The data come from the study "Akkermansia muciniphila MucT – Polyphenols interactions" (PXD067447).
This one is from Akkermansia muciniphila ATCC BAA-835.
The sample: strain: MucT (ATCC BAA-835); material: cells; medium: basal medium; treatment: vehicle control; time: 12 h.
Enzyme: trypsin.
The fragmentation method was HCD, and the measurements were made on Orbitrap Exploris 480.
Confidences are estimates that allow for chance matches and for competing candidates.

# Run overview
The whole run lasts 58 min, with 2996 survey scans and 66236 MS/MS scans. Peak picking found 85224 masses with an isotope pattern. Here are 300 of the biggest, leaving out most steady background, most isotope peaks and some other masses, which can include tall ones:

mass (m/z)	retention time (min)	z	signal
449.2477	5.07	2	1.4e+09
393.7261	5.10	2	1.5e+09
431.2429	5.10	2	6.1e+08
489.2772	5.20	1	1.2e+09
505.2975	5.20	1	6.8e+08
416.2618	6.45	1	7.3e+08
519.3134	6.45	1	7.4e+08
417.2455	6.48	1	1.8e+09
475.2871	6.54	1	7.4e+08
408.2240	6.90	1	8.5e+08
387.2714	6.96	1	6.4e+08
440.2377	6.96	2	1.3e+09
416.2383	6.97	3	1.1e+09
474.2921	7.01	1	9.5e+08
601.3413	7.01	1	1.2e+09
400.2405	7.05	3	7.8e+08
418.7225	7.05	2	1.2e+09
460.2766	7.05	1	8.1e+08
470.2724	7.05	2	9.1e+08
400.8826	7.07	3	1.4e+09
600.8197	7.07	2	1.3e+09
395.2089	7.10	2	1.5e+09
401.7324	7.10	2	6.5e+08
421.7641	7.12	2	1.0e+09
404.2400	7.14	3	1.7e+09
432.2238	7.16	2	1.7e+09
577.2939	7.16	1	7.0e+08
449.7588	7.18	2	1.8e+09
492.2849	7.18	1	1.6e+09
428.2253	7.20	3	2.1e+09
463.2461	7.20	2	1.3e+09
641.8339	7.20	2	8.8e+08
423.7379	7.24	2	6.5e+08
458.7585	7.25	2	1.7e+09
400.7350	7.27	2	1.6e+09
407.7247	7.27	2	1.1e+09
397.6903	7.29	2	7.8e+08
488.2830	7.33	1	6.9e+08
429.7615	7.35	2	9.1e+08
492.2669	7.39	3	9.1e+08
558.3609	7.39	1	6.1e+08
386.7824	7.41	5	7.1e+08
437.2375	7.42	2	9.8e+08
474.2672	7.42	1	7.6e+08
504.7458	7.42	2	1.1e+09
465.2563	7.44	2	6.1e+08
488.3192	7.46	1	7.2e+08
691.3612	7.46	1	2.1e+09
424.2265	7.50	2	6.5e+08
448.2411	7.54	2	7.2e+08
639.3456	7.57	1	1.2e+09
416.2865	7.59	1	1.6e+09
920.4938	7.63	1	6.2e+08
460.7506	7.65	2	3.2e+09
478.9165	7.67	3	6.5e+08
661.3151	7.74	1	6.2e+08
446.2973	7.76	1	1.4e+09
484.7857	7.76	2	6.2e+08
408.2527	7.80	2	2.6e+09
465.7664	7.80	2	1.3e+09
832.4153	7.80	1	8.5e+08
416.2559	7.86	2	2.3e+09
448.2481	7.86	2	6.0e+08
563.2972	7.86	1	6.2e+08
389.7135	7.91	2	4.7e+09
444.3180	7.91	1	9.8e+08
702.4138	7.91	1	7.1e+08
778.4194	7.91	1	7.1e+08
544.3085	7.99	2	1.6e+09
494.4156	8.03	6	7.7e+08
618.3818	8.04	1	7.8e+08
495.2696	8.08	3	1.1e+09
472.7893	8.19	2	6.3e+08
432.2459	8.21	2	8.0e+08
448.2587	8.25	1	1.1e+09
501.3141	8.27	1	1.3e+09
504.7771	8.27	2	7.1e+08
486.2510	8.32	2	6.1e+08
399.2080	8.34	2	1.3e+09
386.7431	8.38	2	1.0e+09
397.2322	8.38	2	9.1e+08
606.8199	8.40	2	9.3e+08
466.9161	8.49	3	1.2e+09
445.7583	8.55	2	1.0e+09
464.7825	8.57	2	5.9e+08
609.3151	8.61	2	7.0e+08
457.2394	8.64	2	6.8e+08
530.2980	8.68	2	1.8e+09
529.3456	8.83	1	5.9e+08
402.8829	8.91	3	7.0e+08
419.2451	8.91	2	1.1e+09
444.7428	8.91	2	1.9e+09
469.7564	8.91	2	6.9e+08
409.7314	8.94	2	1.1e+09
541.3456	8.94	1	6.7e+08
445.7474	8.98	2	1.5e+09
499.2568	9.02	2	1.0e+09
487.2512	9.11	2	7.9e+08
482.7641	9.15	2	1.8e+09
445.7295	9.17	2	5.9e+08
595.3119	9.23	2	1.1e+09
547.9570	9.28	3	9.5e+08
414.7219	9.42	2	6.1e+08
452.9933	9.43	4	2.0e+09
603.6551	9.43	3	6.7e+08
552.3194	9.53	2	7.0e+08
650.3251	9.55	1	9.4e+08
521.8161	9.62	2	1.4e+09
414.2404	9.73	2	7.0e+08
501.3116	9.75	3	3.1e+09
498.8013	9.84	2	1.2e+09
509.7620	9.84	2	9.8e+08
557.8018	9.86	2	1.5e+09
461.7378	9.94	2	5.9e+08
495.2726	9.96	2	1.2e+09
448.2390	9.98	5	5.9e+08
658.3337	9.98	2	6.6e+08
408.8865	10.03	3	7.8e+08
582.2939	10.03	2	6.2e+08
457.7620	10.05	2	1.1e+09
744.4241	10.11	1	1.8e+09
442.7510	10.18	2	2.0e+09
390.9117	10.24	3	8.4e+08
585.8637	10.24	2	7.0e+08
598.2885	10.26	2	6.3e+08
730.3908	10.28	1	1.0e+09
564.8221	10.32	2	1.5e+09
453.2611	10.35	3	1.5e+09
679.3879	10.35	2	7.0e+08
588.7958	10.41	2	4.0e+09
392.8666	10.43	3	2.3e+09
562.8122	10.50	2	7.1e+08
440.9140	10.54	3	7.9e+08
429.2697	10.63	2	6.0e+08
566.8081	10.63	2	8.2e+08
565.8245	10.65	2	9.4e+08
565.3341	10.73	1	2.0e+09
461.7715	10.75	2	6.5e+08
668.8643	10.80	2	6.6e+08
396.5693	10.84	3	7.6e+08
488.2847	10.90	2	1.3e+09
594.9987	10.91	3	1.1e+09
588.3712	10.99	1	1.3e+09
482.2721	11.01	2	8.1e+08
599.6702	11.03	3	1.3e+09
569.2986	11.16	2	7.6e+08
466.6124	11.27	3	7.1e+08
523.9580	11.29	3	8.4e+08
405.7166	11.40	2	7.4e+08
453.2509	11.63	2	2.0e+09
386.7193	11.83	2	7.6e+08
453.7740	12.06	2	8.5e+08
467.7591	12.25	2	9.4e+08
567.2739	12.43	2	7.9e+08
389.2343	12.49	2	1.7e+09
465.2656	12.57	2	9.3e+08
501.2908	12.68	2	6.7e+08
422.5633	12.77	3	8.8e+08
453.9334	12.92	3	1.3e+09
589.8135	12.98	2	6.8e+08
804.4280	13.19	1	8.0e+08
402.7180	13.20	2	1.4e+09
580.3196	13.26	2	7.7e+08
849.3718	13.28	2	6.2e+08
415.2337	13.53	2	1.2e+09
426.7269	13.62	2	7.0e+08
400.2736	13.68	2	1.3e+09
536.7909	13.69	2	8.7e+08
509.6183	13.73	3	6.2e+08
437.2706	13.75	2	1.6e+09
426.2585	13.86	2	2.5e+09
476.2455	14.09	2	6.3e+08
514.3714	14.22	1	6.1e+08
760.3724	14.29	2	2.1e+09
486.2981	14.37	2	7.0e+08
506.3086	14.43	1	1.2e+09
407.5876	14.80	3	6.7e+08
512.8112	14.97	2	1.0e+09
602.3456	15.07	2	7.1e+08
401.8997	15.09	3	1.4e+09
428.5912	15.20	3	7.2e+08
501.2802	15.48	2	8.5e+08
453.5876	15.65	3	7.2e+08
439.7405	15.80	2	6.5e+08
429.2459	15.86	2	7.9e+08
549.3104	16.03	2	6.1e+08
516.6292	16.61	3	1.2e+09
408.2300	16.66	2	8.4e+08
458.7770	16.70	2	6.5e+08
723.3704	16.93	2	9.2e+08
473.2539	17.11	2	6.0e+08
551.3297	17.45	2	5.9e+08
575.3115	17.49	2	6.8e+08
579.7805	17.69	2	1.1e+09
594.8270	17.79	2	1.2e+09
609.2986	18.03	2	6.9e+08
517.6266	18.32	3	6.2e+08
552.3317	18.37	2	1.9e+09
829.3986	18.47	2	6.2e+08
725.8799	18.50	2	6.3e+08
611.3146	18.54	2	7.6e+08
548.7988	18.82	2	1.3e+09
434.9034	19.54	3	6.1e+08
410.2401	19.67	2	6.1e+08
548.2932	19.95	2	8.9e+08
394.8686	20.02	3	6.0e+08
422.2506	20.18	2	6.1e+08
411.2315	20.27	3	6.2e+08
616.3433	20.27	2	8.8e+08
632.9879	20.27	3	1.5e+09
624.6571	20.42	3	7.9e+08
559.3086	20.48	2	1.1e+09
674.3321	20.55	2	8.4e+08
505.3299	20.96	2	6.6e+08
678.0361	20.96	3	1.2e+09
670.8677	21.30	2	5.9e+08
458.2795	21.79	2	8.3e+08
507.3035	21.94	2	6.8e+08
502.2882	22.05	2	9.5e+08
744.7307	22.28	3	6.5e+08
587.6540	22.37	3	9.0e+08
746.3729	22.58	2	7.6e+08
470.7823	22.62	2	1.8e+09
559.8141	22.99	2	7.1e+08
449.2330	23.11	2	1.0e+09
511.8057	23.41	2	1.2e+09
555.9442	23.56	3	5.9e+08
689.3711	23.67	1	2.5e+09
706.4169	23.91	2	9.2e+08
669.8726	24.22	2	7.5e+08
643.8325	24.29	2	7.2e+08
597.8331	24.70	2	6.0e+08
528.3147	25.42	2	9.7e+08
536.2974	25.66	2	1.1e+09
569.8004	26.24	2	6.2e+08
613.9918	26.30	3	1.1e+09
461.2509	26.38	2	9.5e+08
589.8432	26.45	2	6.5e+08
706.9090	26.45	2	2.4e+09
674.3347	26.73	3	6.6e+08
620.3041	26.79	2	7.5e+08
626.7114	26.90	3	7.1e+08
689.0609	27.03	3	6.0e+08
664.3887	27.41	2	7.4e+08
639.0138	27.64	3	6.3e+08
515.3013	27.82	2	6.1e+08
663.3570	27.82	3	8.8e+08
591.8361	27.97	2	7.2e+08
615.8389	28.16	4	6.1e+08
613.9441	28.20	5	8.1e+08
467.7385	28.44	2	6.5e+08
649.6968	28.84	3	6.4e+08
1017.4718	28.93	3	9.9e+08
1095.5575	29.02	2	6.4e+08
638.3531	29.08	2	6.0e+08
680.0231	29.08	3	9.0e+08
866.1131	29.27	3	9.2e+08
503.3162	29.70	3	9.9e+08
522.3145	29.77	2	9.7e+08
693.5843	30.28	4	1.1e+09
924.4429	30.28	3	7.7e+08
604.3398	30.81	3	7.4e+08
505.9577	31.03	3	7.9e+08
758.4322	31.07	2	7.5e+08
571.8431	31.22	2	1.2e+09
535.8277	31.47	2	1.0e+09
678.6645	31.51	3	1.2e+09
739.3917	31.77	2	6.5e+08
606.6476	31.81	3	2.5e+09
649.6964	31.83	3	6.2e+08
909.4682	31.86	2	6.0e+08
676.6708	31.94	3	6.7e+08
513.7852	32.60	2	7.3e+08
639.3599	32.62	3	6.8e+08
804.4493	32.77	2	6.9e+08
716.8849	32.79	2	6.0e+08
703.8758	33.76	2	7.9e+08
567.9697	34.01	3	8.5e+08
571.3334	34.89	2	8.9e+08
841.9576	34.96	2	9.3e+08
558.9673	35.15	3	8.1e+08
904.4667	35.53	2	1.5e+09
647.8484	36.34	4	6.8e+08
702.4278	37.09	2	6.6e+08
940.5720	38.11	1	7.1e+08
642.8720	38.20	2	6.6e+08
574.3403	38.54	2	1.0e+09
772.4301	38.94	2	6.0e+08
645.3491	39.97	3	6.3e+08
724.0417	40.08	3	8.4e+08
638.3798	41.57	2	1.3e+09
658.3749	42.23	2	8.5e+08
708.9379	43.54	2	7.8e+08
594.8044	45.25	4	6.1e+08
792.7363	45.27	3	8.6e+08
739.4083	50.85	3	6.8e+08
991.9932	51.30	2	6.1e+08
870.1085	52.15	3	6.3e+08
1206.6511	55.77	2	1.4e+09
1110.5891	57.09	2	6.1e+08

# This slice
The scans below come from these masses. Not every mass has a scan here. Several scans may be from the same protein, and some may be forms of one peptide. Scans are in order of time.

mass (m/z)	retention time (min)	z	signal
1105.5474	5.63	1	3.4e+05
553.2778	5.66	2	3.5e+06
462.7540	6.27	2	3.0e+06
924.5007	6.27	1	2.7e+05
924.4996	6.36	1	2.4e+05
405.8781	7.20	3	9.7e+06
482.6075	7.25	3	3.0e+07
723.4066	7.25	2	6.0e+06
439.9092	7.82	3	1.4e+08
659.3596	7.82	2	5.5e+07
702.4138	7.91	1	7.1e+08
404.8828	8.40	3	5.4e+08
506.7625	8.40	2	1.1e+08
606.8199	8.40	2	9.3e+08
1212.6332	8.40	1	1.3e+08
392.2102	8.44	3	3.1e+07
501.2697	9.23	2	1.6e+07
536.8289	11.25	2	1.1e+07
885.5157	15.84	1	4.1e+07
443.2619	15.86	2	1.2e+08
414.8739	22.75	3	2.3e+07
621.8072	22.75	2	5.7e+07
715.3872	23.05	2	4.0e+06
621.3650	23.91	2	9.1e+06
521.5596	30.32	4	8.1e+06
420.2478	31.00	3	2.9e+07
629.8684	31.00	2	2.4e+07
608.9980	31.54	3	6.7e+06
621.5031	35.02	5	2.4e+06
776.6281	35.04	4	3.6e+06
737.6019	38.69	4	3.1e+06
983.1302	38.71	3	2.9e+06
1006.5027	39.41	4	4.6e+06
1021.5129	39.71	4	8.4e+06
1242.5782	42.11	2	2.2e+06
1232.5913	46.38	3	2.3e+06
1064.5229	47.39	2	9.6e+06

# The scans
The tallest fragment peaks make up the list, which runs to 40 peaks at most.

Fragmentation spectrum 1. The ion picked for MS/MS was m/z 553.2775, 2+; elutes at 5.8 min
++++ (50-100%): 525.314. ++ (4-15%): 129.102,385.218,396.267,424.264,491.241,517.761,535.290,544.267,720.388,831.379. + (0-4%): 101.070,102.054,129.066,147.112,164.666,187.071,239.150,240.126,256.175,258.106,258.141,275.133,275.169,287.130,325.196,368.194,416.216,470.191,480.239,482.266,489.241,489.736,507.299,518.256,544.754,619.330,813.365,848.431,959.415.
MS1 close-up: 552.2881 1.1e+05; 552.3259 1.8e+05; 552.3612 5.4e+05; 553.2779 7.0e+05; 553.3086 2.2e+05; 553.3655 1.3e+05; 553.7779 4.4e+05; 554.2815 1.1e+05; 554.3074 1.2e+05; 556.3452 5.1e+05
Ions assigned: y(6) 720.39 | y(9)²⁺ 517.76 | y(1)-H2O 129.10 | b(8) 831.38 | prec-H2O²⁺ 544.27 | y(4) 491.24 | y(2) 275.17 | y(2)-NH3 258.14 | y(7) 848.43 | y(1) 147.11 | prec-NH3²⁺ 544.75 | y(8)²⁺ 489.24 | a(2) 101.07 | y(5) 619.33 | b(2) 129.07 | b(8)-H2O 813.37 | b(3) 258.11 | immonium E 102.05 | y(7)-NH3²⁺ 416.22 | y(8)-H2O²⁺ 480.24 | b(5)-NH3 470.19
Sequence: AGEQTKSEQK
Est. probability: 99%
Also possible: nothing close
Source protein: Tetratricopeptide TPR_2 repeat protein (Amuc_0025, B2UL83)

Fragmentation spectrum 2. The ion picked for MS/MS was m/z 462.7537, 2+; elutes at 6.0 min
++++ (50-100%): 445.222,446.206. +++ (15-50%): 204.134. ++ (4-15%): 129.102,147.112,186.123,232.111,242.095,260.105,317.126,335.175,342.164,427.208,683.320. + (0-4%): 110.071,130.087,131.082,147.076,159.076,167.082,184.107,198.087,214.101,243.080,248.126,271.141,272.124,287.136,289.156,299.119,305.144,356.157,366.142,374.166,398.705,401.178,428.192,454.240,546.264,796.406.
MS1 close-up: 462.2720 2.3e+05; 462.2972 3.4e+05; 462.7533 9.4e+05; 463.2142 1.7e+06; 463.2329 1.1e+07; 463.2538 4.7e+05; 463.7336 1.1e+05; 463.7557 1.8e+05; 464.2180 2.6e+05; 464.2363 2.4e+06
Ions assigned: y(5)²⁺ 342.16 | y(5) 683.32 | y(4) 546.26 | y(6) 796.41 | y(6)²⁺ 398.71 | y(3)-NH3 401.18 | prec-NH3²⁺ 454.24 | immonium H 110.07
Sequence: KLHQENR
Est. probability: 90%
Also possible: nothing close
Source protein: Tetratricopeptide TPR_2 repeat protein (Amuc_0025, B2UL83)

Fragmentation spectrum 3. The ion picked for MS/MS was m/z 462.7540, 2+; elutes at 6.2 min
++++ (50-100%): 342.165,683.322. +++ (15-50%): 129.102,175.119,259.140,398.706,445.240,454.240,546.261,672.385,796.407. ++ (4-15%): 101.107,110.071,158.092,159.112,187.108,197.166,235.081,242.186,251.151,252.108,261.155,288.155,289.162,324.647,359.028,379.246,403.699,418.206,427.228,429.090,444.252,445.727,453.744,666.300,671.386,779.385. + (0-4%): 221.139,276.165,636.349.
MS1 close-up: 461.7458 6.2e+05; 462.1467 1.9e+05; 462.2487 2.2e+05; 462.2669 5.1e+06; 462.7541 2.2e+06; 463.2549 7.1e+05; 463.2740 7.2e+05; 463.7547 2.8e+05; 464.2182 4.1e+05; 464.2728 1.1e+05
The same precursor as scan 2 and at about the same time. Recurring here: that scan's y(4), y(5), y(5)²⁺, y(6) and y(6)²⁺.
Ions assigned: y(5)²⁺ 342.17 | y(5) 683.32 | y(4) 546.26 | y(1) 175.12 | y(6) 796.41 | prec-NH3²⁺ 454.24 | y(6)²⁺ 398.71 | y(2) 289.16 | immonium H 110.07 | y(3) 418.21 | prec-H2O²⁺ 453.74 | b(3) 379.25 | y(1)-NH3 158.09 | y(6)-NH3 779.39 | y(5)-NH3 666.30 | a(1) 101.11 | internal-LH 251.15 | b(2) 242.19 | b(5) 636.35
Sequence: KLHQENR
Est. probability: 99%
Also possible: nothing close
Source protein: Tetratricopeptide TPR_2 repeat protein (Amuc_0025, B2UL83)

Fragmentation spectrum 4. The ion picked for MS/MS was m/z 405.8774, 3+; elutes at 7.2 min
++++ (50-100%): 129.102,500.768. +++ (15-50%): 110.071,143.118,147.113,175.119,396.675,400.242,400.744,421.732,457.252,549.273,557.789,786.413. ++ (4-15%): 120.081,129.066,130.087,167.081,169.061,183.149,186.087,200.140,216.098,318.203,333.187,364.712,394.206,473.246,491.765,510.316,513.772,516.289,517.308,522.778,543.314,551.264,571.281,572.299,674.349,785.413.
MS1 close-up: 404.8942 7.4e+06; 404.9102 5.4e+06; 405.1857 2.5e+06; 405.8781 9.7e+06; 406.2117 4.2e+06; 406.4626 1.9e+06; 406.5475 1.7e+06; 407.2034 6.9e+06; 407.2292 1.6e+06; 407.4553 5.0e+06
Ions assigned: y(9)²⁺ 500.77 | y(10)-NH3²⁺ 549.27 | y(8)²⁺ 457.25 | y(1) 175.12 | y(7)²⁺ 421.73 | y(10)²⁺ 557.79 | y(4)-NH3 510.32 | y(6)²⁺ 364.71 | b(2) 216.10 | y(9)-H2O²⁺ 491.77
Sequence: TNSANSNPVRR
Est. probability: 99%
Also possible: nothing close
Source protein: Tetratricopeptide TPR_2 repeat protein (Amuc_0025, B2UL83)

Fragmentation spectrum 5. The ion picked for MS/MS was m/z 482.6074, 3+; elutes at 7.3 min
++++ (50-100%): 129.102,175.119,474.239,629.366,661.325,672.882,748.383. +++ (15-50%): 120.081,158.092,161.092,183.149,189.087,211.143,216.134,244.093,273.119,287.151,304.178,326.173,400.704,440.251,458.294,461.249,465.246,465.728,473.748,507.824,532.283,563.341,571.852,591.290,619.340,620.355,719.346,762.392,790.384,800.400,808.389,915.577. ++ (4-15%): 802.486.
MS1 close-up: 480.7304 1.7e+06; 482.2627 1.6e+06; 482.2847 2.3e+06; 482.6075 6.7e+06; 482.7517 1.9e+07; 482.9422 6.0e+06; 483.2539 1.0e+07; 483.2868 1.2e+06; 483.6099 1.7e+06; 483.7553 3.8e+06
Ions assigned: y(11)²⁺ 629.37 | y(1)-H2O 129.10 | y(12)²⁺ 672.88 | a(2) 161.09 | y(10)²⁺ 571.85 | y(8)²⁺ 458.29 | y(10)-NH3²⁺ 563.34 | b(2) 189.09 | y(9)²⁺ 507.82 | y(11)-H2O²⁺ 620.36 | y(8) 915.58 | y(7) 802.49
Sequence: TSDQVLADRGKKK
Est. probability: 99%
Also possible: nothing close
Source protein: Small ribosomal subunit protein uS5 (rpsE, A0A2N8I790)
Likely co-fragmented peptide: FREASQAR, 2+, precursor 482.75. Ions: y(1) 175.12 | b(2) 304.18 | y(4) 461.25 | y(5) 532.28 | b(5) 591.29 | y(6) 661.33 | b(6) 719.35 | b(7) 790.38

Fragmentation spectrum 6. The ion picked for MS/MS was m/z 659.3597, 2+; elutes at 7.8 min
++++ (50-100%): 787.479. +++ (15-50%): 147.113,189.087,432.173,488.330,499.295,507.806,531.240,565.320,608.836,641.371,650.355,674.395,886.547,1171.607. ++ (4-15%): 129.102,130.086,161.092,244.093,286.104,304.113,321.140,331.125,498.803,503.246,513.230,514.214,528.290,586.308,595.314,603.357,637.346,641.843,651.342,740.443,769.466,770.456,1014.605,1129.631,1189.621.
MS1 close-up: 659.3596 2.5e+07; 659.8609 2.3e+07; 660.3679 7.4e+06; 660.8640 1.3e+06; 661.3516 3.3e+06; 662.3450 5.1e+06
Against scan 5, this peptide measures about 128.10 Da lighter. Shared peaks include scan 5's b(2). Shifted by that mass, divided by the ion's charge: scan 5's y(7) to 674.40 (y(6) here), y(8) to 787.48 (y(7) here), y(10)²⁺ to 507.81 (y(9)²⁺ here), y(11)²⁺ to 565.32 (y(10)²⁺ here), y(12)²⁺ to 608.84 (y(11)²⁺ here).
Ions assigned: y(7) 787.48 | y(6) 674.40 | y(8) 886.55 | prec-H2O²⁺ 650.36 | b(4) 432.17 | y(10)²⁺ 565.32 | y(4) 488.33 | y(9)²⁺ 507.81 | b(5) 531.24 | b(11) 1171.61 | y(11)²⁺ 608.84 | y(9)-NH3²⁺ 499.30 | y(1) 147.11 | b(2) 189.09 | y(10) 1129.63 | y(5) 603.36 | internal-DQ 244.09 | y(9) 1014.61 | a(5) 503.25 | a(2) 161.09 | b(3) 304.11 | y(9)-H2O²⁺ 498.80 | b(3)-H2O 286.10 | y(1)-H2O 129.10 | y(7)-H2O 769.47 | y(1)-NH3 130.09 | b(5)-NH3 514.21 | b(11)²⁺ 586.31 | b(5)-H2O 513.23 | y(7)-NH3 770.46 | internal-SDQ 331.13
Sequence: TSDQVLADRGKK
Est. probability: 99%
Also possible: nothing close
Source protein: Small ribosomal subunit protein uS5 (rpsE, A0A2N8I790)

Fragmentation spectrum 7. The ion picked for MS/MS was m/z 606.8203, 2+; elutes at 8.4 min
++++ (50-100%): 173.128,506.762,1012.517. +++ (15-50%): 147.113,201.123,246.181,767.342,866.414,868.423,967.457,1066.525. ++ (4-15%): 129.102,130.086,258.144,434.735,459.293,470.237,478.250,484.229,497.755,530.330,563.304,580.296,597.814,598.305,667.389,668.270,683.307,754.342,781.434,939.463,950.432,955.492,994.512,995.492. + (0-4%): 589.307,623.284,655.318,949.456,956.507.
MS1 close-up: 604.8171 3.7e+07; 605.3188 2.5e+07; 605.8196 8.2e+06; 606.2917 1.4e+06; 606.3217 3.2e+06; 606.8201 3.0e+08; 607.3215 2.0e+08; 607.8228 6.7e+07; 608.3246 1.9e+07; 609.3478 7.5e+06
Ions assigned: a(2) 173.13 | y(10) 1012.52 | y(10)²⁺ 506.76 | b(10) 967.46 | y(1) 147.11 | b(2) 201.12 | y(2) 246.18 | b(11) 1066.53 | y(1)-NH3 130.09 | y(1)-H2O 129.10 | y(11)²⁺ 563.30 | y(5) 530.33 | y(6) 667.39 | y(9) 955.49 | b(3) 258.14 | y(9)²⁺ 478.25 | y(7) 781.43 | prec-NH3²⁺ 598.31 | y(10)-NH3 995.49 | prec-H2O²⁺ 597.81 | y(10)-H2O²⁺ 497.76 | y(10)-H2O 994.51 | y(4) 459.29 | b(10)-NH3 950.43 | y(8)²⁺ 434.74 | a(10) 939.46 | b(7) 683.31 | b(10)²⁺ 484.23 | b(8) 754.34 | a(7) 655.32 | b(10)-H2O 949.46
Sequence: SLGSSNHANVVK
Est. probability: 99%
Also possible: nothing close
Source protein: Small ribosomal subunit protein uS5 (rpsE, A0A2N8I790)

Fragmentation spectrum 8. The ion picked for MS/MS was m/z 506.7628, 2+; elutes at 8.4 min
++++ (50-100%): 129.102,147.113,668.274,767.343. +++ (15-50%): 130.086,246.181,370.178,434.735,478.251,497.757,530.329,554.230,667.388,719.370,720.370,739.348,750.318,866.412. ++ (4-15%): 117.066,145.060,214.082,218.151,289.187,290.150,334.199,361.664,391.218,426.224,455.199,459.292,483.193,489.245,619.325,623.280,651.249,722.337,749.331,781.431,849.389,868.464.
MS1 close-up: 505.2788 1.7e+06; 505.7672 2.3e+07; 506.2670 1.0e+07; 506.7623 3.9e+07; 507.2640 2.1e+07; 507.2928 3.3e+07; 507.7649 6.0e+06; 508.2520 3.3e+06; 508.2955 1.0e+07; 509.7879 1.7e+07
Relative to scan 7, the neutral mass is about 200.11 Da lighter. The two peak together, so the shorter may have broken off the longer in the ion source. Recurring here: scan 7's y(1), y(2), y(4), y(5), y(6), y(7), y(8)²⁺ and y(9)²⁺. Moved by the same mass: scan 7's b(7) to 483.19 (b(5) here), b(8) to 554.23 (b(6) here), b(10) to 767.34 (b(8) here), b(11) to 866.41 (b(9) here).
Ions assigned: b(8) 767.34 | y(1) 147.11 | y(1)-H2O 129.10 | b(7) 668.27 | y(1)-NH3 130.09 | y(2) 246.18 | prec-H2O²⁺ 497.76 | y(5) 530.33 | b(9) 866.41 | b(8)-NH3 750.32 | y(6) 667.39 | y(8)²⁺ 434.74 | a(8) 739.35 | b(6) 554.23 | y(9)²⁺ 478.25 | b(8)-H2O 749.33 | b(5) 483.19 | y(7) 781.43 | a(5) 455.20 | b(9)-NH3 849.39 | y(4) 459.29 | y(8) 868.46 | y(7)²⁺ 391.22 | b(2) 145.06 | y(6)²⁺ 334.20 | b(3)-H2O 214.08 | b(7)-NH3 651.25 | y(8)-NH3²⁺ 426.22 | a(2) 117.07
Sequence: GSSNHANVVK
Est. probability: 99%
Also possible: nothing close
Source protein: Small ribosomal subunit protein uS5 (rpsE, A0A2N8I790)

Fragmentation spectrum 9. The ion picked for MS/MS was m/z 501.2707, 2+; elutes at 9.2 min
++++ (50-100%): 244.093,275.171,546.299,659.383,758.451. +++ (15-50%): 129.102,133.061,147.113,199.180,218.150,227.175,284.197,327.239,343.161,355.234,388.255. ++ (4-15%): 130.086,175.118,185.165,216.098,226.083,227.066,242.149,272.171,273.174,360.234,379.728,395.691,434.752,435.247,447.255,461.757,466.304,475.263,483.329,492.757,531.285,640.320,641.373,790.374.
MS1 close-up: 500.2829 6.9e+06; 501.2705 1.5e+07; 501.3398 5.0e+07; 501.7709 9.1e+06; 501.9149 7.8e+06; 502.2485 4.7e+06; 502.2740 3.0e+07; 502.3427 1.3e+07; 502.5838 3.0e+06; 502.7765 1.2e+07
Ions assigned: y(6) 659.38 | b(2) 244.09 | y(7) 758.45 | y(5) 546.30 | internal-VLA 284.20 | y(1)-H2O 129.10 | y(1) 147.11 | b(3) 343.16 | y(8)-NH3²⁺ 435.25 | b(2)-NH3 227.07 | prec-NH3²⁺ 492.76 | y(3) 360.23 | y(4) 475.26 | y(1)-NH3 130.09 | b(2)-H2O 226.08 | y(7)²⁺ 379.73 | y(8)-H2O²⁺ 434.75 | a(2) 216.10 | y(6)-H2O 641.37
Sequence: DQVLADRGK
Est. probability: 99%
Also possible: nothing close
Source protein: Small ribosomal subunit protein uS5 (rpsE, A0A2N8I790)

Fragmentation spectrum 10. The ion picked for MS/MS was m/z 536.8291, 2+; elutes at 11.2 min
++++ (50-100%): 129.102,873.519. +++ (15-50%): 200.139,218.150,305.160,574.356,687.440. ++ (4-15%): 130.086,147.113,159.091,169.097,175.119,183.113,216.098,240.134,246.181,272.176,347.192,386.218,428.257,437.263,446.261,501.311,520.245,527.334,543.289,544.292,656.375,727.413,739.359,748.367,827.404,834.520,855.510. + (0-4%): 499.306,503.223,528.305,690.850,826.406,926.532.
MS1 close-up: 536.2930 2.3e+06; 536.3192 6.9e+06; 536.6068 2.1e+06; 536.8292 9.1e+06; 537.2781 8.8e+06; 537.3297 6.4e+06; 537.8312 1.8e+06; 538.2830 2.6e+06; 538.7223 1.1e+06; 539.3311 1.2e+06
Ions assigned: y(1)-H2O 129.10 | y(7) 873.52 | y(6) 687.44 | b(2) 200.14 | y(5) 574.36 | y(2) 218.15 | y(1) 147.11 | b(3) 386.22 | y(4) 446.26 | y(8)²⁺ 501.31 | y(7)²⁺ 437.26 | b(7) 855.51 | y(1)-NH3 130.09 | b(7)²⁺ 428.26 | internal-WIKV 527.33 | b(2)-NH3 183.11 | y(3) 347.19 | immonium W 159.09 | b(4) 499.31
Sequence: AKWIKVEAK
Est. probability: 99%
Also possible: nothing close
Source protein: Tetratricopeptide TPR_2 repeat protein (Amuc_0025, B2UL83)

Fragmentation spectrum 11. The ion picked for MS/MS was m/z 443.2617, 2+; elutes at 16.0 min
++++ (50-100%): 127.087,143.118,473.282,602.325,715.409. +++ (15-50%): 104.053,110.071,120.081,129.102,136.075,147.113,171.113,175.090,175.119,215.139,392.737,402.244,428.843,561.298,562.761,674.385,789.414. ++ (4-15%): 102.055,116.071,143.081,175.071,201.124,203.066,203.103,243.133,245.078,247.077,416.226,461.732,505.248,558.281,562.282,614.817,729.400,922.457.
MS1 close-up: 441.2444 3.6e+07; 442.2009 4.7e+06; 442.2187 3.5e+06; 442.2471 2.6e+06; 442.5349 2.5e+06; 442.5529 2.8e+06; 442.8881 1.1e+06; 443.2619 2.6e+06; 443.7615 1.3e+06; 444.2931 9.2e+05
Ions assigned: y(7) 715.41 | y(6) 602.33 | y(5) 473.28 | a(2) 143.12 | b(2) 171.11 | y(1) 175.12 | y(4) 402.24 | immonium E 102.06
Sequence: AVLEAAGVR
Est. probability: 99%
Also possible: nothing close
Source protein: Small ribosomal subunit protein uS5 (rpsE, A0A2N8I790)

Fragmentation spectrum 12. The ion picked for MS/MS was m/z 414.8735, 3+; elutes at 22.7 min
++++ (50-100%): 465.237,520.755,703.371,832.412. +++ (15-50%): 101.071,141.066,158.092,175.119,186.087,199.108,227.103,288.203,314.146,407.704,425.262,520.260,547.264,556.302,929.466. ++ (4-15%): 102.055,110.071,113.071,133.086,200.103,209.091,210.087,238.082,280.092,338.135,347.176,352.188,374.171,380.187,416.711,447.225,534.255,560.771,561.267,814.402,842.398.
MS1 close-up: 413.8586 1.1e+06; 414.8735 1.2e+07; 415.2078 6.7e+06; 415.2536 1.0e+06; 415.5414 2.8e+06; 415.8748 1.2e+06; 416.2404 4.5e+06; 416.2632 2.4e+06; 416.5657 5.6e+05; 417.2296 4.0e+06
Ions assigned: y(7)²⁺ 465.24 | y(5) 703.37 | y(6) 832.41 | y(8)-NH3²⁺ 520.76 | y(4) 556.30 | y(8)-H2O²⁺ 520.26 | y(3) 425.26 | a(2) 158.09 | internal-PE 227.10 | internal-PE-CO 199.11 | y(7) 929.47 | immonium Q 101.07 | y(1) 175.12 | b(2) 186.09 | y(2) 288.20 | b(3) 314.15 | y(6)-H2O²⁺ 407.70 | y(5)²⁺ 352.19 | internal-PEF 374.17 | y(6)-H2O 814.40 | immonium E 102.06 | immonium H 110.07 | internal-PE-H2O 209.09 | internal-AQ 200.10 | y(6)²⁺ 416.71
Sequence: NAQPEFMHLR
Est. probability: 99%
Also possible: nothing close
Source protein: Tetratricopeptide TPR_2 repeat protein (Amuc_0025, B2UL83)

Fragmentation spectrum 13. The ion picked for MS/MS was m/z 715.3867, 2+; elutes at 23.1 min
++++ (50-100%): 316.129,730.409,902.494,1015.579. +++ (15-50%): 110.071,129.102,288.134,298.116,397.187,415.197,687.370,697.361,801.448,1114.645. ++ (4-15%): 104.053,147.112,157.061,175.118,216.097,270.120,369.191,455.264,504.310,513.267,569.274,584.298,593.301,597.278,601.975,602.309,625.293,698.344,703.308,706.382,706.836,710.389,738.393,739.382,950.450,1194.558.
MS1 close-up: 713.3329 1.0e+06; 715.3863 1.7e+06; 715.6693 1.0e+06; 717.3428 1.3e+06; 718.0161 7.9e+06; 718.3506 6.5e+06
Ions assigned: y(9) 902.49 | y(7) 730.41 | y(10) 1015.58 | b(2) 316.13 | y(8) 801.45 | y(11) 1114.65 | b(3) 415.20 | y(1)-H2O 129.10 | b(3)-H2O 397.19 | a(2) 288.13 | b(2)-H2O 298.12 | prec-H2O²⁺ 706.38 | internal-PEGTK 513.27 | y(5) 504.31 | y(1) 147.11
Sequence: EWVITAPEGTKAK
Est. probability: 99%
Also possible: nothing close
Source protein: Tetratricopeptide TPR_2 repeat protein (Amuc_0025, B2UL83)

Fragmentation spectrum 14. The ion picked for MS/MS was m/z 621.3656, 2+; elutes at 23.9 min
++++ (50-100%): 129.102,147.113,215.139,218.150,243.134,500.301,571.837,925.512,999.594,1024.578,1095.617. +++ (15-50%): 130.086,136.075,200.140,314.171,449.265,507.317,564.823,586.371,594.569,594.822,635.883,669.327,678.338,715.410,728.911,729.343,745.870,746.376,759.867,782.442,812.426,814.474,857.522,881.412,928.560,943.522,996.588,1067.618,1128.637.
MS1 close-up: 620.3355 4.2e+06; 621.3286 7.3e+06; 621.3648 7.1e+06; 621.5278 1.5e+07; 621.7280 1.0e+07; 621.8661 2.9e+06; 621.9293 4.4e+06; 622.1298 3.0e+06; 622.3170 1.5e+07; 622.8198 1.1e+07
Ions assigned: y(10) 999.59 | y(1)-H2O 129.10 | y(2) 218.15 | b(10) 1024.58 | b(2) 243.13 | y(1) 147.11 | b(11) 1095.62 | a(2) 215.14 | y(10)²⁺ 500.30 | b(9) 925.51 | b(8) 812.43 | y(11)²⁺ 564.82 | y(9) 928.56 | y(8) 857.52 | y(1)-NH3 130.09 | a(10) 996.59 | b(3) 314.17 | a(11) 1067.62 | y(11) 1128.64 | y(2)-H2O 200.14
Sequence: LEAAGVRDIVAK
Est. probability: 99%
Also possible: nothing close
Source protein: Small ribosomal subunit protein uS5 (rpsE, A0A2N8I790)

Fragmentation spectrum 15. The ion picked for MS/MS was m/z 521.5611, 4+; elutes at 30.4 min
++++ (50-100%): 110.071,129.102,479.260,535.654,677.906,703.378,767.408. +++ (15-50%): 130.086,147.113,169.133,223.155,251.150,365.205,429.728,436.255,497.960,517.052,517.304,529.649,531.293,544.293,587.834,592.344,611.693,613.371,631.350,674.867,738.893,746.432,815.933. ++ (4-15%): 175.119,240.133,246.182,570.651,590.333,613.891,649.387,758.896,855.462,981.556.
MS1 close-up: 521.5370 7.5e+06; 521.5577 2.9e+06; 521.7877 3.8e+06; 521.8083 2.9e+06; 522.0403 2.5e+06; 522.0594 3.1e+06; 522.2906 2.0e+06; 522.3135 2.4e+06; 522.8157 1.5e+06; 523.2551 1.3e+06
Ions assigned: immonium H 110.07 | b(4) 479.26 | y(12)²⁺ 677.91 | y(1)-H2O 129.10 | y(14)³⁺ 535.65 | y(13)³⁺ 497.96 | b(2) 251.15 | prec-H2O⁴⁺ 517.05 | y(1) 147.11 | b(5) 592.34 | a(2) 223.16 | prec-NH3⁴⁺ 517.30 | y(16)³⁺ 611.69 | b(6)²⁺ 365.21 | b(7)²⁺ 429.73 | y(13)²⁺ 746.43 | y(1)-NH3 130.09 | b(15)²⁺ 855.46 | b(15)³⁺ 570.65 | b(4)²⁺ 240.13 | y(2) 246.18 | y(17)³⁺ 649.39
Sequence: HLLDIHELLRVTGPDKVK
Est. probability: 90%
Also possible: nothing close
Source protein: Tetratricopeptide TPR_2 repeat protein (Amuc_0025, B2UL83)

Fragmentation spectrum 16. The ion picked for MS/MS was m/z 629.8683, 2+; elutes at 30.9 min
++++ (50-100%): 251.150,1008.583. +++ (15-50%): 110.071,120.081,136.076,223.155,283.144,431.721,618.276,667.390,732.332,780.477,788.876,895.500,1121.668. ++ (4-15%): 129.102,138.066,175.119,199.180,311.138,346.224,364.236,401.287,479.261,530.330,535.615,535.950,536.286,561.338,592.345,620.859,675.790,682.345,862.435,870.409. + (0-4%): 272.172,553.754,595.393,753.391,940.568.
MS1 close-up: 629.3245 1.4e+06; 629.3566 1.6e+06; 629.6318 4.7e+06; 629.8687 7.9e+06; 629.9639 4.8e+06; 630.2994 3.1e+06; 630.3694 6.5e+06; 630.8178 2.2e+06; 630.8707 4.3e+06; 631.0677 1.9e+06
Compared with scan 15, the neutral mass is about 824.49 Da lighter. Shared peaks include that scan's b(2), b(4) and b(5).
Ions assigned: y(8) 1008.58 | b(2) 251.15 | a(2) 223.16 | immonium H 110.07 | y(9) 1121.67 | y(7) 895.50 | y(6) 780.48 | y(5) 667.39 | b(3)-H2O 346.22 | b(4) 479.26 | y(1) 175.12 | prec-H2O²⁺ 620.86 | y(9)²⁺ 561.34 | y(4) 530.33 | y(3) 401.29 | b(3) 364.24 | b(5) 592.35
Sequence: HLLDIHELLR
Est. probability: 99%
Also possible: nothing close
Source protein: Tetratricopeptide TPR_2 repeat protein (Amuc_0025, B2UL83)

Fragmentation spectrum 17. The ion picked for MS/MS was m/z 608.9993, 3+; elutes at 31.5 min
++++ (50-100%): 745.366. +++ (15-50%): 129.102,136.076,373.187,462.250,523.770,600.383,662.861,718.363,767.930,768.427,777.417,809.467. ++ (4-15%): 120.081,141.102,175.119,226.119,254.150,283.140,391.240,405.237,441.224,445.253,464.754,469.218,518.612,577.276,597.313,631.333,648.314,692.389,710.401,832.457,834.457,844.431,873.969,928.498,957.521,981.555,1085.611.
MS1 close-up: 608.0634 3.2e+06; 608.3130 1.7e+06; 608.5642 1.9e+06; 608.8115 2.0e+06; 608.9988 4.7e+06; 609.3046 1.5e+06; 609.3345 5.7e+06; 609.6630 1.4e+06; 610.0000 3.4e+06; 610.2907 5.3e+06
Ions assigned: y(7) 745.37 | y(14)²⁺ 777.42 | y(7)²⁺ 373.19 | y(4) 462.25 | y(6) 648.31 | y(9) 957.52 | b(3)-H2O 254.15 | y(5) 577.28 | y(8) 844.43 | internal-PQGWK 597.31 | internal-PQGWKL 710.40 | internal-PQ 226.12 | b(9) 981.56 | y(14)³⁺ 518.61 | internal-PQGW 469.22 | y(10) 1085.61 | y(1) 175.12 | internal-PQG 283.14
Sequence: ASIPQGWKLVPADGMVR
Est. probability: 99%
Also possible: nothing close
Source protein: Tetratricopeptide TPR_2 repeat protein (Amuc_0025, B2UL83)

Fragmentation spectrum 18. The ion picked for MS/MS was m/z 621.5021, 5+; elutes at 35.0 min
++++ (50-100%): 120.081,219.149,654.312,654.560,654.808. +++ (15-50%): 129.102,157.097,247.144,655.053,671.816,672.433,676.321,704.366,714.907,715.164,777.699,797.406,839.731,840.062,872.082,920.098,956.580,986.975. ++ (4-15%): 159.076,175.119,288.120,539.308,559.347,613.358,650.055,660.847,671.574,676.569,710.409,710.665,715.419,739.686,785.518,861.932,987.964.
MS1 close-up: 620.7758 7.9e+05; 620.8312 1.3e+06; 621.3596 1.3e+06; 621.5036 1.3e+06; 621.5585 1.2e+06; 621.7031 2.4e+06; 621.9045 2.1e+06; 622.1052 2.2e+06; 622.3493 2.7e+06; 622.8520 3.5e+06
Ions assigned: a(2) 219.15 | immonium F 120.08 | y(20)³⁺ 872.08 | b(2) 247.14 | y(11)²⁺ 704.37 | y(19)³⁺+i 840.06 | y(22)³⁺ 920.10 | y(12)²⁺ 797.41 | internal-VG-CO 129.10 | y(18)³⁺ 777.70 | y(15)²⁺ 986.98 | internal-VG 157.10 | y(19)³⁺ 839.73 | y(5)-NH3 710.41 | y(13)²⁺ 861.93 | y(10)²⁺ 660.85 | y(1) 175.12 | y(8)²⁺ 539.31
Sequence: FVVGSPWDDKSYEWSNEHVNLPWRR
Est. probability: 99%
Also possible: nothing close
Source protein: Tetratricopeptide TPR_2 repeat protein (Amuc_0025, B2UL83)
Likely co-fragmented peptide: TGEGNLLDLAIK, 2+, precursor 622.35. Ions: b(2) 159.08 | b(3) 288.12 | y(5) 559.35 | y(6) 672.43 | y(7) 785.52 | y(9) 956.58

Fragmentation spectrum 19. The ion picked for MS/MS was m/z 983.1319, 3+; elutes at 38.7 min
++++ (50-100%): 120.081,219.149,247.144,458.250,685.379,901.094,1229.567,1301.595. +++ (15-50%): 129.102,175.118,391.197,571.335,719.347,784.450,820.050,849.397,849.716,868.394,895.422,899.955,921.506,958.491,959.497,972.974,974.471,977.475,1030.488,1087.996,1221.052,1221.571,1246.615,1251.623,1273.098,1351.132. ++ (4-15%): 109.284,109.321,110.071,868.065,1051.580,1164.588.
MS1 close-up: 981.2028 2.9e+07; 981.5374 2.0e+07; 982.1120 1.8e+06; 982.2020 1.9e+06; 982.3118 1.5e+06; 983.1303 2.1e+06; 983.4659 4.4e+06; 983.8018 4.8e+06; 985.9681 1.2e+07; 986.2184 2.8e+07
Relative to scan 18, this peptide measures about 156.10 Da lighter. The peaks in common include that scan's b(2) and y(1). Shifted by that mass, divided by the ion's charge: scan 18's y(12)²⁺ to 719.35 (y(11)²⁺ here), y(22)³⁺ to 868.07 (y(21)³⁺ here).
Ions assigned: y(19)²⁺ 1229.57 | b(2) 247.14 | a(2) 219.15 | y(3) 458.25 | y(21)²⁺ 1301.60 | immonium F 120.08 | y(5) 685.38 | y(22)²⁺ 1351.13 | y(21)³⁺+i 868.39 | y(6) 784.45 | y(7) 921.51 | y(17)²⁺ 1088.00 | y(1) 175.12 | y(16)²⁺ 1030.49 | y(20)²⁺ 1273.10 | y(10) 1251.62 | y(15)²⁺ 972.97 | y(11)²⁺ 719.35 | y(19)-NH3²⁺ 1221.05 | y(4) 571.34 | y(9) 1164.59 | immonium H 110.07 | y(21)³⁺ 868.07
Sequence: FVVGSPWDDKSYEWSNEHVNLPWR
Est. probability: 99%
Also possible: nothing close
Source protein: Tetratricopeptide TPR_2 repeat protein (Amuc_0025, B2UL83)

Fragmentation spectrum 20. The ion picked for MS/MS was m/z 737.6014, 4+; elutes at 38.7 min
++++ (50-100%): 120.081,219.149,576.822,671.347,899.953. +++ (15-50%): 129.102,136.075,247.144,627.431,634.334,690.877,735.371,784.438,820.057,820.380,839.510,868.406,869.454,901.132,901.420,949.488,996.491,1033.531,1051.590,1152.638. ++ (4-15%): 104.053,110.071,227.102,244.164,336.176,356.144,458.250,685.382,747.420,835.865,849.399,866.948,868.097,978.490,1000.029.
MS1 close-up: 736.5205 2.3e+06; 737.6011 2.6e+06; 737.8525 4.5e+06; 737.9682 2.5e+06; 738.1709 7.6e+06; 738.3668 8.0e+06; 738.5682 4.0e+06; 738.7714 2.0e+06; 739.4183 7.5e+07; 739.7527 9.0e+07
The same neutral mass as scan 19, at another charge and at about the same time. Recurring here: scan 19's b(2), y(3), y(5) and y(6).
Ions assigned: immonium F 120.08 | a(2) 219.15 | immonium Y 136.08 | y(19)³⁺ 820.06 | b(2) 247.14 | y(8)-NH3 1033.53 | y(6) 784.44 | y(5) 685.38 | y(3) 458.25 | immonium H 110.07
Sequence: FVVGSPWDDKSYEWSNEHVNLPWR
Est. probability: 60%
Also possible: something unlisted (40%)
Source protein: Tetratricopeptide TPR_2 repeat protein (Amuc_0025, B2UL83), if the peptide is right
Likely co-fragmented peptide: LGMHLAGTSQPEESISYFDEILDPSEPDPVRKK, 5+, precursor 737.97. Ions: y(5) 627.43 | y(7) 839.51 | b(10) 996.49 | y(10) 1152.64

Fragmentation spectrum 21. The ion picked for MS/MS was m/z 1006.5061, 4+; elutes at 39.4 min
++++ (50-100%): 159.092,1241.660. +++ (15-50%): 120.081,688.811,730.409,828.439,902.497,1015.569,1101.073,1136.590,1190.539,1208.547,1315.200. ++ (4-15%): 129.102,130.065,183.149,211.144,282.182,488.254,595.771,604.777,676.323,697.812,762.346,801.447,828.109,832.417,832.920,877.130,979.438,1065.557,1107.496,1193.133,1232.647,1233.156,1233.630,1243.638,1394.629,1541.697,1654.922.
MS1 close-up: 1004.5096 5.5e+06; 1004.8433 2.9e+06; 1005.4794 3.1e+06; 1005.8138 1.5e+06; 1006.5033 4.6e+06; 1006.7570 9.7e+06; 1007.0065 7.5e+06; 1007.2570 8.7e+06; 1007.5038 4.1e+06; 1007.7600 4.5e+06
Against scan 13, this peptide measures about 2593.24 Da heavier. Recurring here: that scan's y(7), y(8), y(9) and y(10).
Ions assigned: y(23)²⁺ 1241.66 | immonium W 159.09 | y(7) 730.41 | y(23)³⁺+i 828.44 | b(12) 1208.55 | immonium F 120.08 | y(21)²⁺ 1136.59 | y(20)²⁺ 1101.07 | y(9) 902.50 | y(10) 1015.57 | b(12)-H2O 1190.54 | b(13)-H2O²⁺ 688.81 | y(24)²⁺ 1315.20 | y(23)³⁺ 828.11 | b(14) 1541.70 | y(19)²⁺ 1065.56 | b(11) 1107.50 | b(13) 1394.63 | y(8) 801.45 | y(23)-NH3²⁺ 1233.16 | y(1)-H2O 129.10 | y(22)²⁺ 1193.13 | b(12)²⁺ 604.78 | internal-PLA 282.18 | internal-PL-CO 183.15 | b(12)-H2O²⁺ 595.77 | y(24)³⁺ 877.13 | internal-PL 211.14 | y(23)-H2O²⁺ 1232.65 | y(15) 1654.92 | b(9) 979.44 | b(13)²⁺ 697.81 | b(4) 488.25 | b(14)-H2O²⁺ 762.35
Sequence: KMEVSTSTDGATWFPLAATENMPKEWVITAPEGTKAK
Est. probability: 90%
Also possible: nothing close
Source protein: Tetratricopeptide TPR_2 repeat protein (Amuc_0025, B2UL83)

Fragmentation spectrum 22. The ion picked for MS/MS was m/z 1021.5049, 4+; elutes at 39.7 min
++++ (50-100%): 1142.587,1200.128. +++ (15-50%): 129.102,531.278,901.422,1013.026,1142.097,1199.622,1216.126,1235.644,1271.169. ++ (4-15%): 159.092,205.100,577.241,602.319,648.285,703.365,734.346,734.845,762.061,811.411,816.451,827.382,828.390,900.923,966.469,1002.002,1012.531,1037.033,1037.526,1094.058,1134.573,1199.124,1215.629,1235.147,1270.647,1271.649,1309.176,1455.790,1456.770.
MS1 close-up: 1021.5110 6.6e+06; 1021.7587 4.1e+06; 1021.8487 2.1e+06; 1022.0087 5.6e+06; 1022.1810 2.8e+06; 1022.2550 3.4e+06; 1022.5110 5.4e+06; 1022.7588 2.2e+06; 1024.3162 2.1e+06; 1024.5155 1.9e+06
Ions assigned: y(21)²⁺ 1142.10 | y(5) 531.28 | y(22)²⁺+i 1216.13 | b(16)²⁺+i 901.42 | y(1)-H2O 129.10 | y(19)²⁺+i 1037.53 | y(7) 703.37 | immonium W 159.09 | y(8) 816.45 | b(14)²⁺+i 734.85 | b(16)²⁺ 900.92 | b(14)²⁺ 734.35 | y(22)²⁺ 1215.63 | b(15)²⁺ 827.38 | y(13) 1455.79 | y(6) 602.32 | y(19)²⁺ 1037.03
Sequence: MKKMEVSTSTDGATWFPLAATENMPKEWVITAPEGTK
Est. probability: 90%
Also possible: nothing close
Source protein: Tetratricopeptide TPR_2 repeat protein (Amuc_0025, B2UL83)

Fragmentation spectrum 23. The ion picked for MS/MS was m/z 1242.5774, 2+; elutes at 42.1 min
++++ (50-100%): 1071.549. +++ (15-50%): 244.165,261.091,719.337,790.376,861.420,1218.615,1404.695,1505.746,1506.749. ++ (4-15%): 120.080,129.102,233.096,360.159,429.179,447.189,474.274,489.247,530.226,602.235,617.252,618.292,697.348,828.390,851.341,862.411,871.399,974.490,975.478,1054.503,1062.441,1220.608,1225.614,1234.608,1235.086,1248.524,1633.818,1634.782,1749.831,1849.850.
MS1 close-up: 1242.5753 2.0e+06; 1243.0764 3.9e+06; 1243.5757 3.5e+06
Ions assigned: y(10) 1071.55 | y(11) 1218.62 | b(2) 261.09 | y(13)+i 1506.75 | y(7) 790.38 | y(12) 1404.70 | y(13) 1505.75 | y(2) 244.17 | y(6) 719.34 | y(8) 861.42 | b(3) 360.16 | y(15) 1633.82 | y(5) 618.29 | b(5)-H2O 530.23 | y(1)-H2O 129.10 | b(4) 447.19 | b(12)-H2O 1248.52 | immonium F 120.08 | a(2) 233.10 | y(4) 489.25 | b(4)-H2O 429.18 | b(8) 851.34 | b(11)-H2O 1062.44 | b(6)-H2O 617.25 | y(9) 974.49
Sequence: MEVSTSTDGATWFPLAATENMPK
Est. probability: 99%
Also possible: nothing close
Source protein: Tetratricopeptide TPR_2 repeat protein (Amuc_0025, B2UL83)

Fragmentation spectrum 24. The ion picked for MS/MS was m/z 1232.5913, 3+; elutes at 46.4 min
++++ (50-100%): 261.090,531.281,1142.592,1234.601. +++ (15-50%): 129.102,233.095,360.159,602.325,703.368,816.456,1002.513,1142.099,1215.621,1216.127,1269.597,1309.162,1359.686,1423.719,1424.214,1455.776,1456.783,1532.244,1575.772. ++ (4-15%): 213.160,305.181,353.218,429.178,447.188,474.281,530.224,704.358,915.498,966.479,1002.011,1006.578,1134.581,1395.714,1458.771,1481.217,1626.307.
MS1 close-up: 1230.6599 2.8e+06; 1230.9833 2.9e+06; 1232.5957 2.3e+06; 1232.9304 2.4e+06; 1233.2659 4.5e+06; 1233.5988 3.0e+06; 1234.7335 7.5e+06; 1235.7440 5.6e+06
Against scan 22, the neutral mass is about 387.24 Da lighter. Shared peaks include scan 22's y(5), y(6), y(7), y(8), y(13), y(21)²⁺ and y(22)²⁺.
Ions assigned: y(5) 531.28 | b(2) 261.09 | y(22)²⁺+i 1216.13 | y(7) 703.37 | y(21)²⁺ 1142.10 | b(3) 360.16 | y(1)-H2O 129.10 | y(22)²⁺ 1215.62 | a(2) 233.10 | y(13)+i 1456.78 | y(6) 602.33 | y(13) 1455.78 | y(8) 816.46 | b(4) 447.19 | internal-PLAA 353.22 | y(9) 915.50 | y(3) 305.18 | b(4)-H2O 429.18 | b(5)-H2O 530.22
Sequence: MEVSTSTDGATWFPLAATENMPKEWVITAPEGTK
Est. probability: 90%
Also possible: nothing close
Source protein: Tetratricopeptide TPR_2 repeat protein (Amuc_0025, B2UL83)

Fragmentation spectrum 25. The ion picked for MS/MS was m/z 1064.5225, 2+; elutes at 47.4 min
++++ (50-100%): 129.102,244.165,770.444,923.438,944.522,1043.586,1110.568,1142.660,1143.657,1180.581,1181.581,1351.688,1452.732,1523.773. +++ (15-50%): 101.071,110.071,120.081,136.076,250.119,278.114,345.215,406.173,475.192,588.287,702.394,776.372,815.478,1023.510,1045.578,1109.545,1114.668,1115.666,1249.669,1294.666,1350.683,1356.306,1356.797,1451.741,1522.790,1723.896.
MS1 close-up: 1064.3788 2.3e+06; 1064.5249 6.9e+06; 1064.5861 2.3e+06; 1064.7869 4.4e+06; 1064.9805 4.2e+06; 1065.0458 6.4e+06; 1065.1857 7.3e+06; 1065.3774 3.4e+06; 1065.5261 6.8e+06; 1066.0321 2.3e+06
Ions assigned: y(12)+i 1181.58 | y(12) 1180.58 | y(9) 923.44 | y(14) 1350.68 | y(6) 588.29 | y(11) 1109.55 | b(3) 406.17 | immonium Q 101.07 | y(15) 1451.74 | immonium F 120.08 | a(2) 250.12 | y(8) 776.37 | immonium Y 136.08 | b(4)-H2O 475.19 | y(16) 1522.79 | b(2) 278.11
Sequence: NYQSLATGLASVFSTGPMAGR
Est. probability: 90%
Also possible: nothing close
Source protein: Tetratricopeptide TPR_2 repeat protein (Amuc_0025, B2UL83)

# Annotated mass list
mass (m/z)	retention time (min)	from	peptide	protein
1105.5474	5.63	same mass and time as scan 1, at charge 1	AGEQTKSEQK	Tetratricopeptide TPR_2 repeat protein (B2UL83)
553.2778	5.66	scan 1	AGEQTKSEQK	Tetratricopeptide TPR_2 repeat protein (B2UL83)
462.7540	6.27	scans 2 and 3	KLHQENR	Tetratricopeptide TPR_2 repeat protein (B2UL83)
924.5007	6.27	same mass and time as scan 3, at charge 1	KLHQENR	Tetratricopeptide TPR_2 repeat protein (B2UL83)
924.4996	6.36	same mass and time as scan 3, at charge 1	KLHQENR	Tetratricopeptide TPR_2 repeat protein (B2UL83)
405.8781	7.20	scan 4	TNSANSNPVRR	Tetratricopeptide TPR_2 repeat protein (B2UL83)
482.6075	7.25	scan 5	TSDQVLADRGKKK	rpsE
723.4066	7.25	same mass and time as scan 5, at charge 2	TSDQVLADRGKKK	rpsE
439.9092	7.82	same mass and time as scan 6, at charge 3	TSDQVLADRGKK	rpsE
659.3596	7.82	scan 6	TSDQVLADRGKK	rpsE
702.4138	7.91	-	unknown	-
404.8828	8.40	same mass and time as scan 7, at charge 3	SLGSSNHANVVK	rpsE
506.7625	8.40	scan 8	GSSNHANVVK	rpsE
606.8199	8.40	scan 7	SLGSSNHANVVK	rpsE
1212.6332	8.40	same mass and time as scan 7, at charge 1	SLGSSNHANVVK	rpsE
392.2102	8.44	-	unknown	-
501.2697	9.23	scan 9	DQVLADRGK	rpsE
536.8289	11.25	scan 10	AKWIKVEAK	Tetratricopeptide TPR_2 repeat protein (B2UL83)
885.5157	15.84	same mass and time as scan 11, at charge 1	AVLEAAGVR	rpsE
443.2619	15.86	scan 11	AVLEAAGVR	rpsE
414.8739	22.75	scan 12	NAQPEFMHLR	Tetratricopeptide TPR_2 repeat protein (B2UL83)
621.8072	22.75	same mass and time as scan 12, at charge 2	NAQPEFMHLR	Tetratricopeptide TPR_2 repeat protein (B2UL83)
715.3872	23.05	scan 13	EWVITAPEGTKAK	Tetratricopeptide TPR_2 repeat protein (B2UL83)
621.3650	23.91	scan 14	LEAAGVRDIVAK	rpsE
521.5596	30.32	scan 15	HLLDIHELLRVTGPDKVK	Tetratricopeptide TPR_2 repeat protein (B2UL83)
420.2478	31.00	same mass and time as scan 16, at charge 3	HLLDIHELLR	Tetratricopeptide TPR_2 repeat protein (B2UL83)
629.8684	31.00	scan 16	HLLDIHELLR	Tetratricopeptide TPR_2 repeat protein (B2UL83)
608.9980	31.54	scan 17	ASIPQGWKLVPADGMVR	Tetratricopeptide TPR_2 repeat protein (B2UL83)
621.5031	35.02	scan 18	FVVGSPWDDKSYEWSNEHVNLPWRR	Tetratricopeptide TPR_2 repeat protein (B2UL83)
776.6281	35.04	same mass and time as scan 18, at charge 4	FVVGSPWDDKSYEWSNEHVNLPWRR	Tetratricopeptide TPR_2 repeat protein (B2UL83)
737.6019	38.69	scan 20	FVVGSPWDDKSYEWSNEHVNLPWR (uncertain)	Tetratricopeptide TPR_2 repeat protein (B2UL83), if the peptide is right
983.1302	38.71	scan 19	FVVGSPWDDKSYEWSNEHVNLPWR	Tetratricopeptide TPR_2 repeat protein (B2UL83)
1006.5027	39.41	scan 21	KMEVSTSTDGATWFPLAATENMPKEWVITAPEGTKAK	Tetratricopeptide TPR_2 repeat protein (B2UL83)
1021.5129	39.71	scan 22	MKKMEVSTSTDGATWFPLAATENMPKEWVITAPEGTK	Tetratricopeptide TPR_2 repeat protein (B2UL83)
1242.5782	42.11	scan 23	MEVSTSTDGATWFPLAATENMPK	Tetratricopeptide TPR_2 repeat protein (B2UL83)
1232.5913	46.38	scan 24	MEVSTSTDGATWFPLAATENMPKEWVITAPEGTK	Tetratricopeptide TPR_2 repeat protein (B2UL83)
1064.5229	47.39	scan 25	NYQSLATGLASVFSTGPMAGR	Tetratricopeptide TPR_2 repeat protein (B2UL83)

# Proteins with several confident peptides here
- Scans 1, 2, 3, 4, 10, 12, 13, 15, 16, 17, 18, 19, 21, 22, 23, 24 and 25: 16 peptides of Tetratricopeptide TPR_2 repeat protein (Amuc_0025, B2UL83). These scans cover residues 99-108, 117-134, 192-212, 215-225, 231-237, 252-276, 640-656 and 715-770 of its 777 residues. Scan 20 may belong here too.
- Scans 5, 6, 7, 8, 9, 11 and 14: 7 peptides of Small ribosomal subunit protein uS5 (rpsE, A0A2N8I790). These scans cover residues 168-193 and 204-216 of its 220 residues.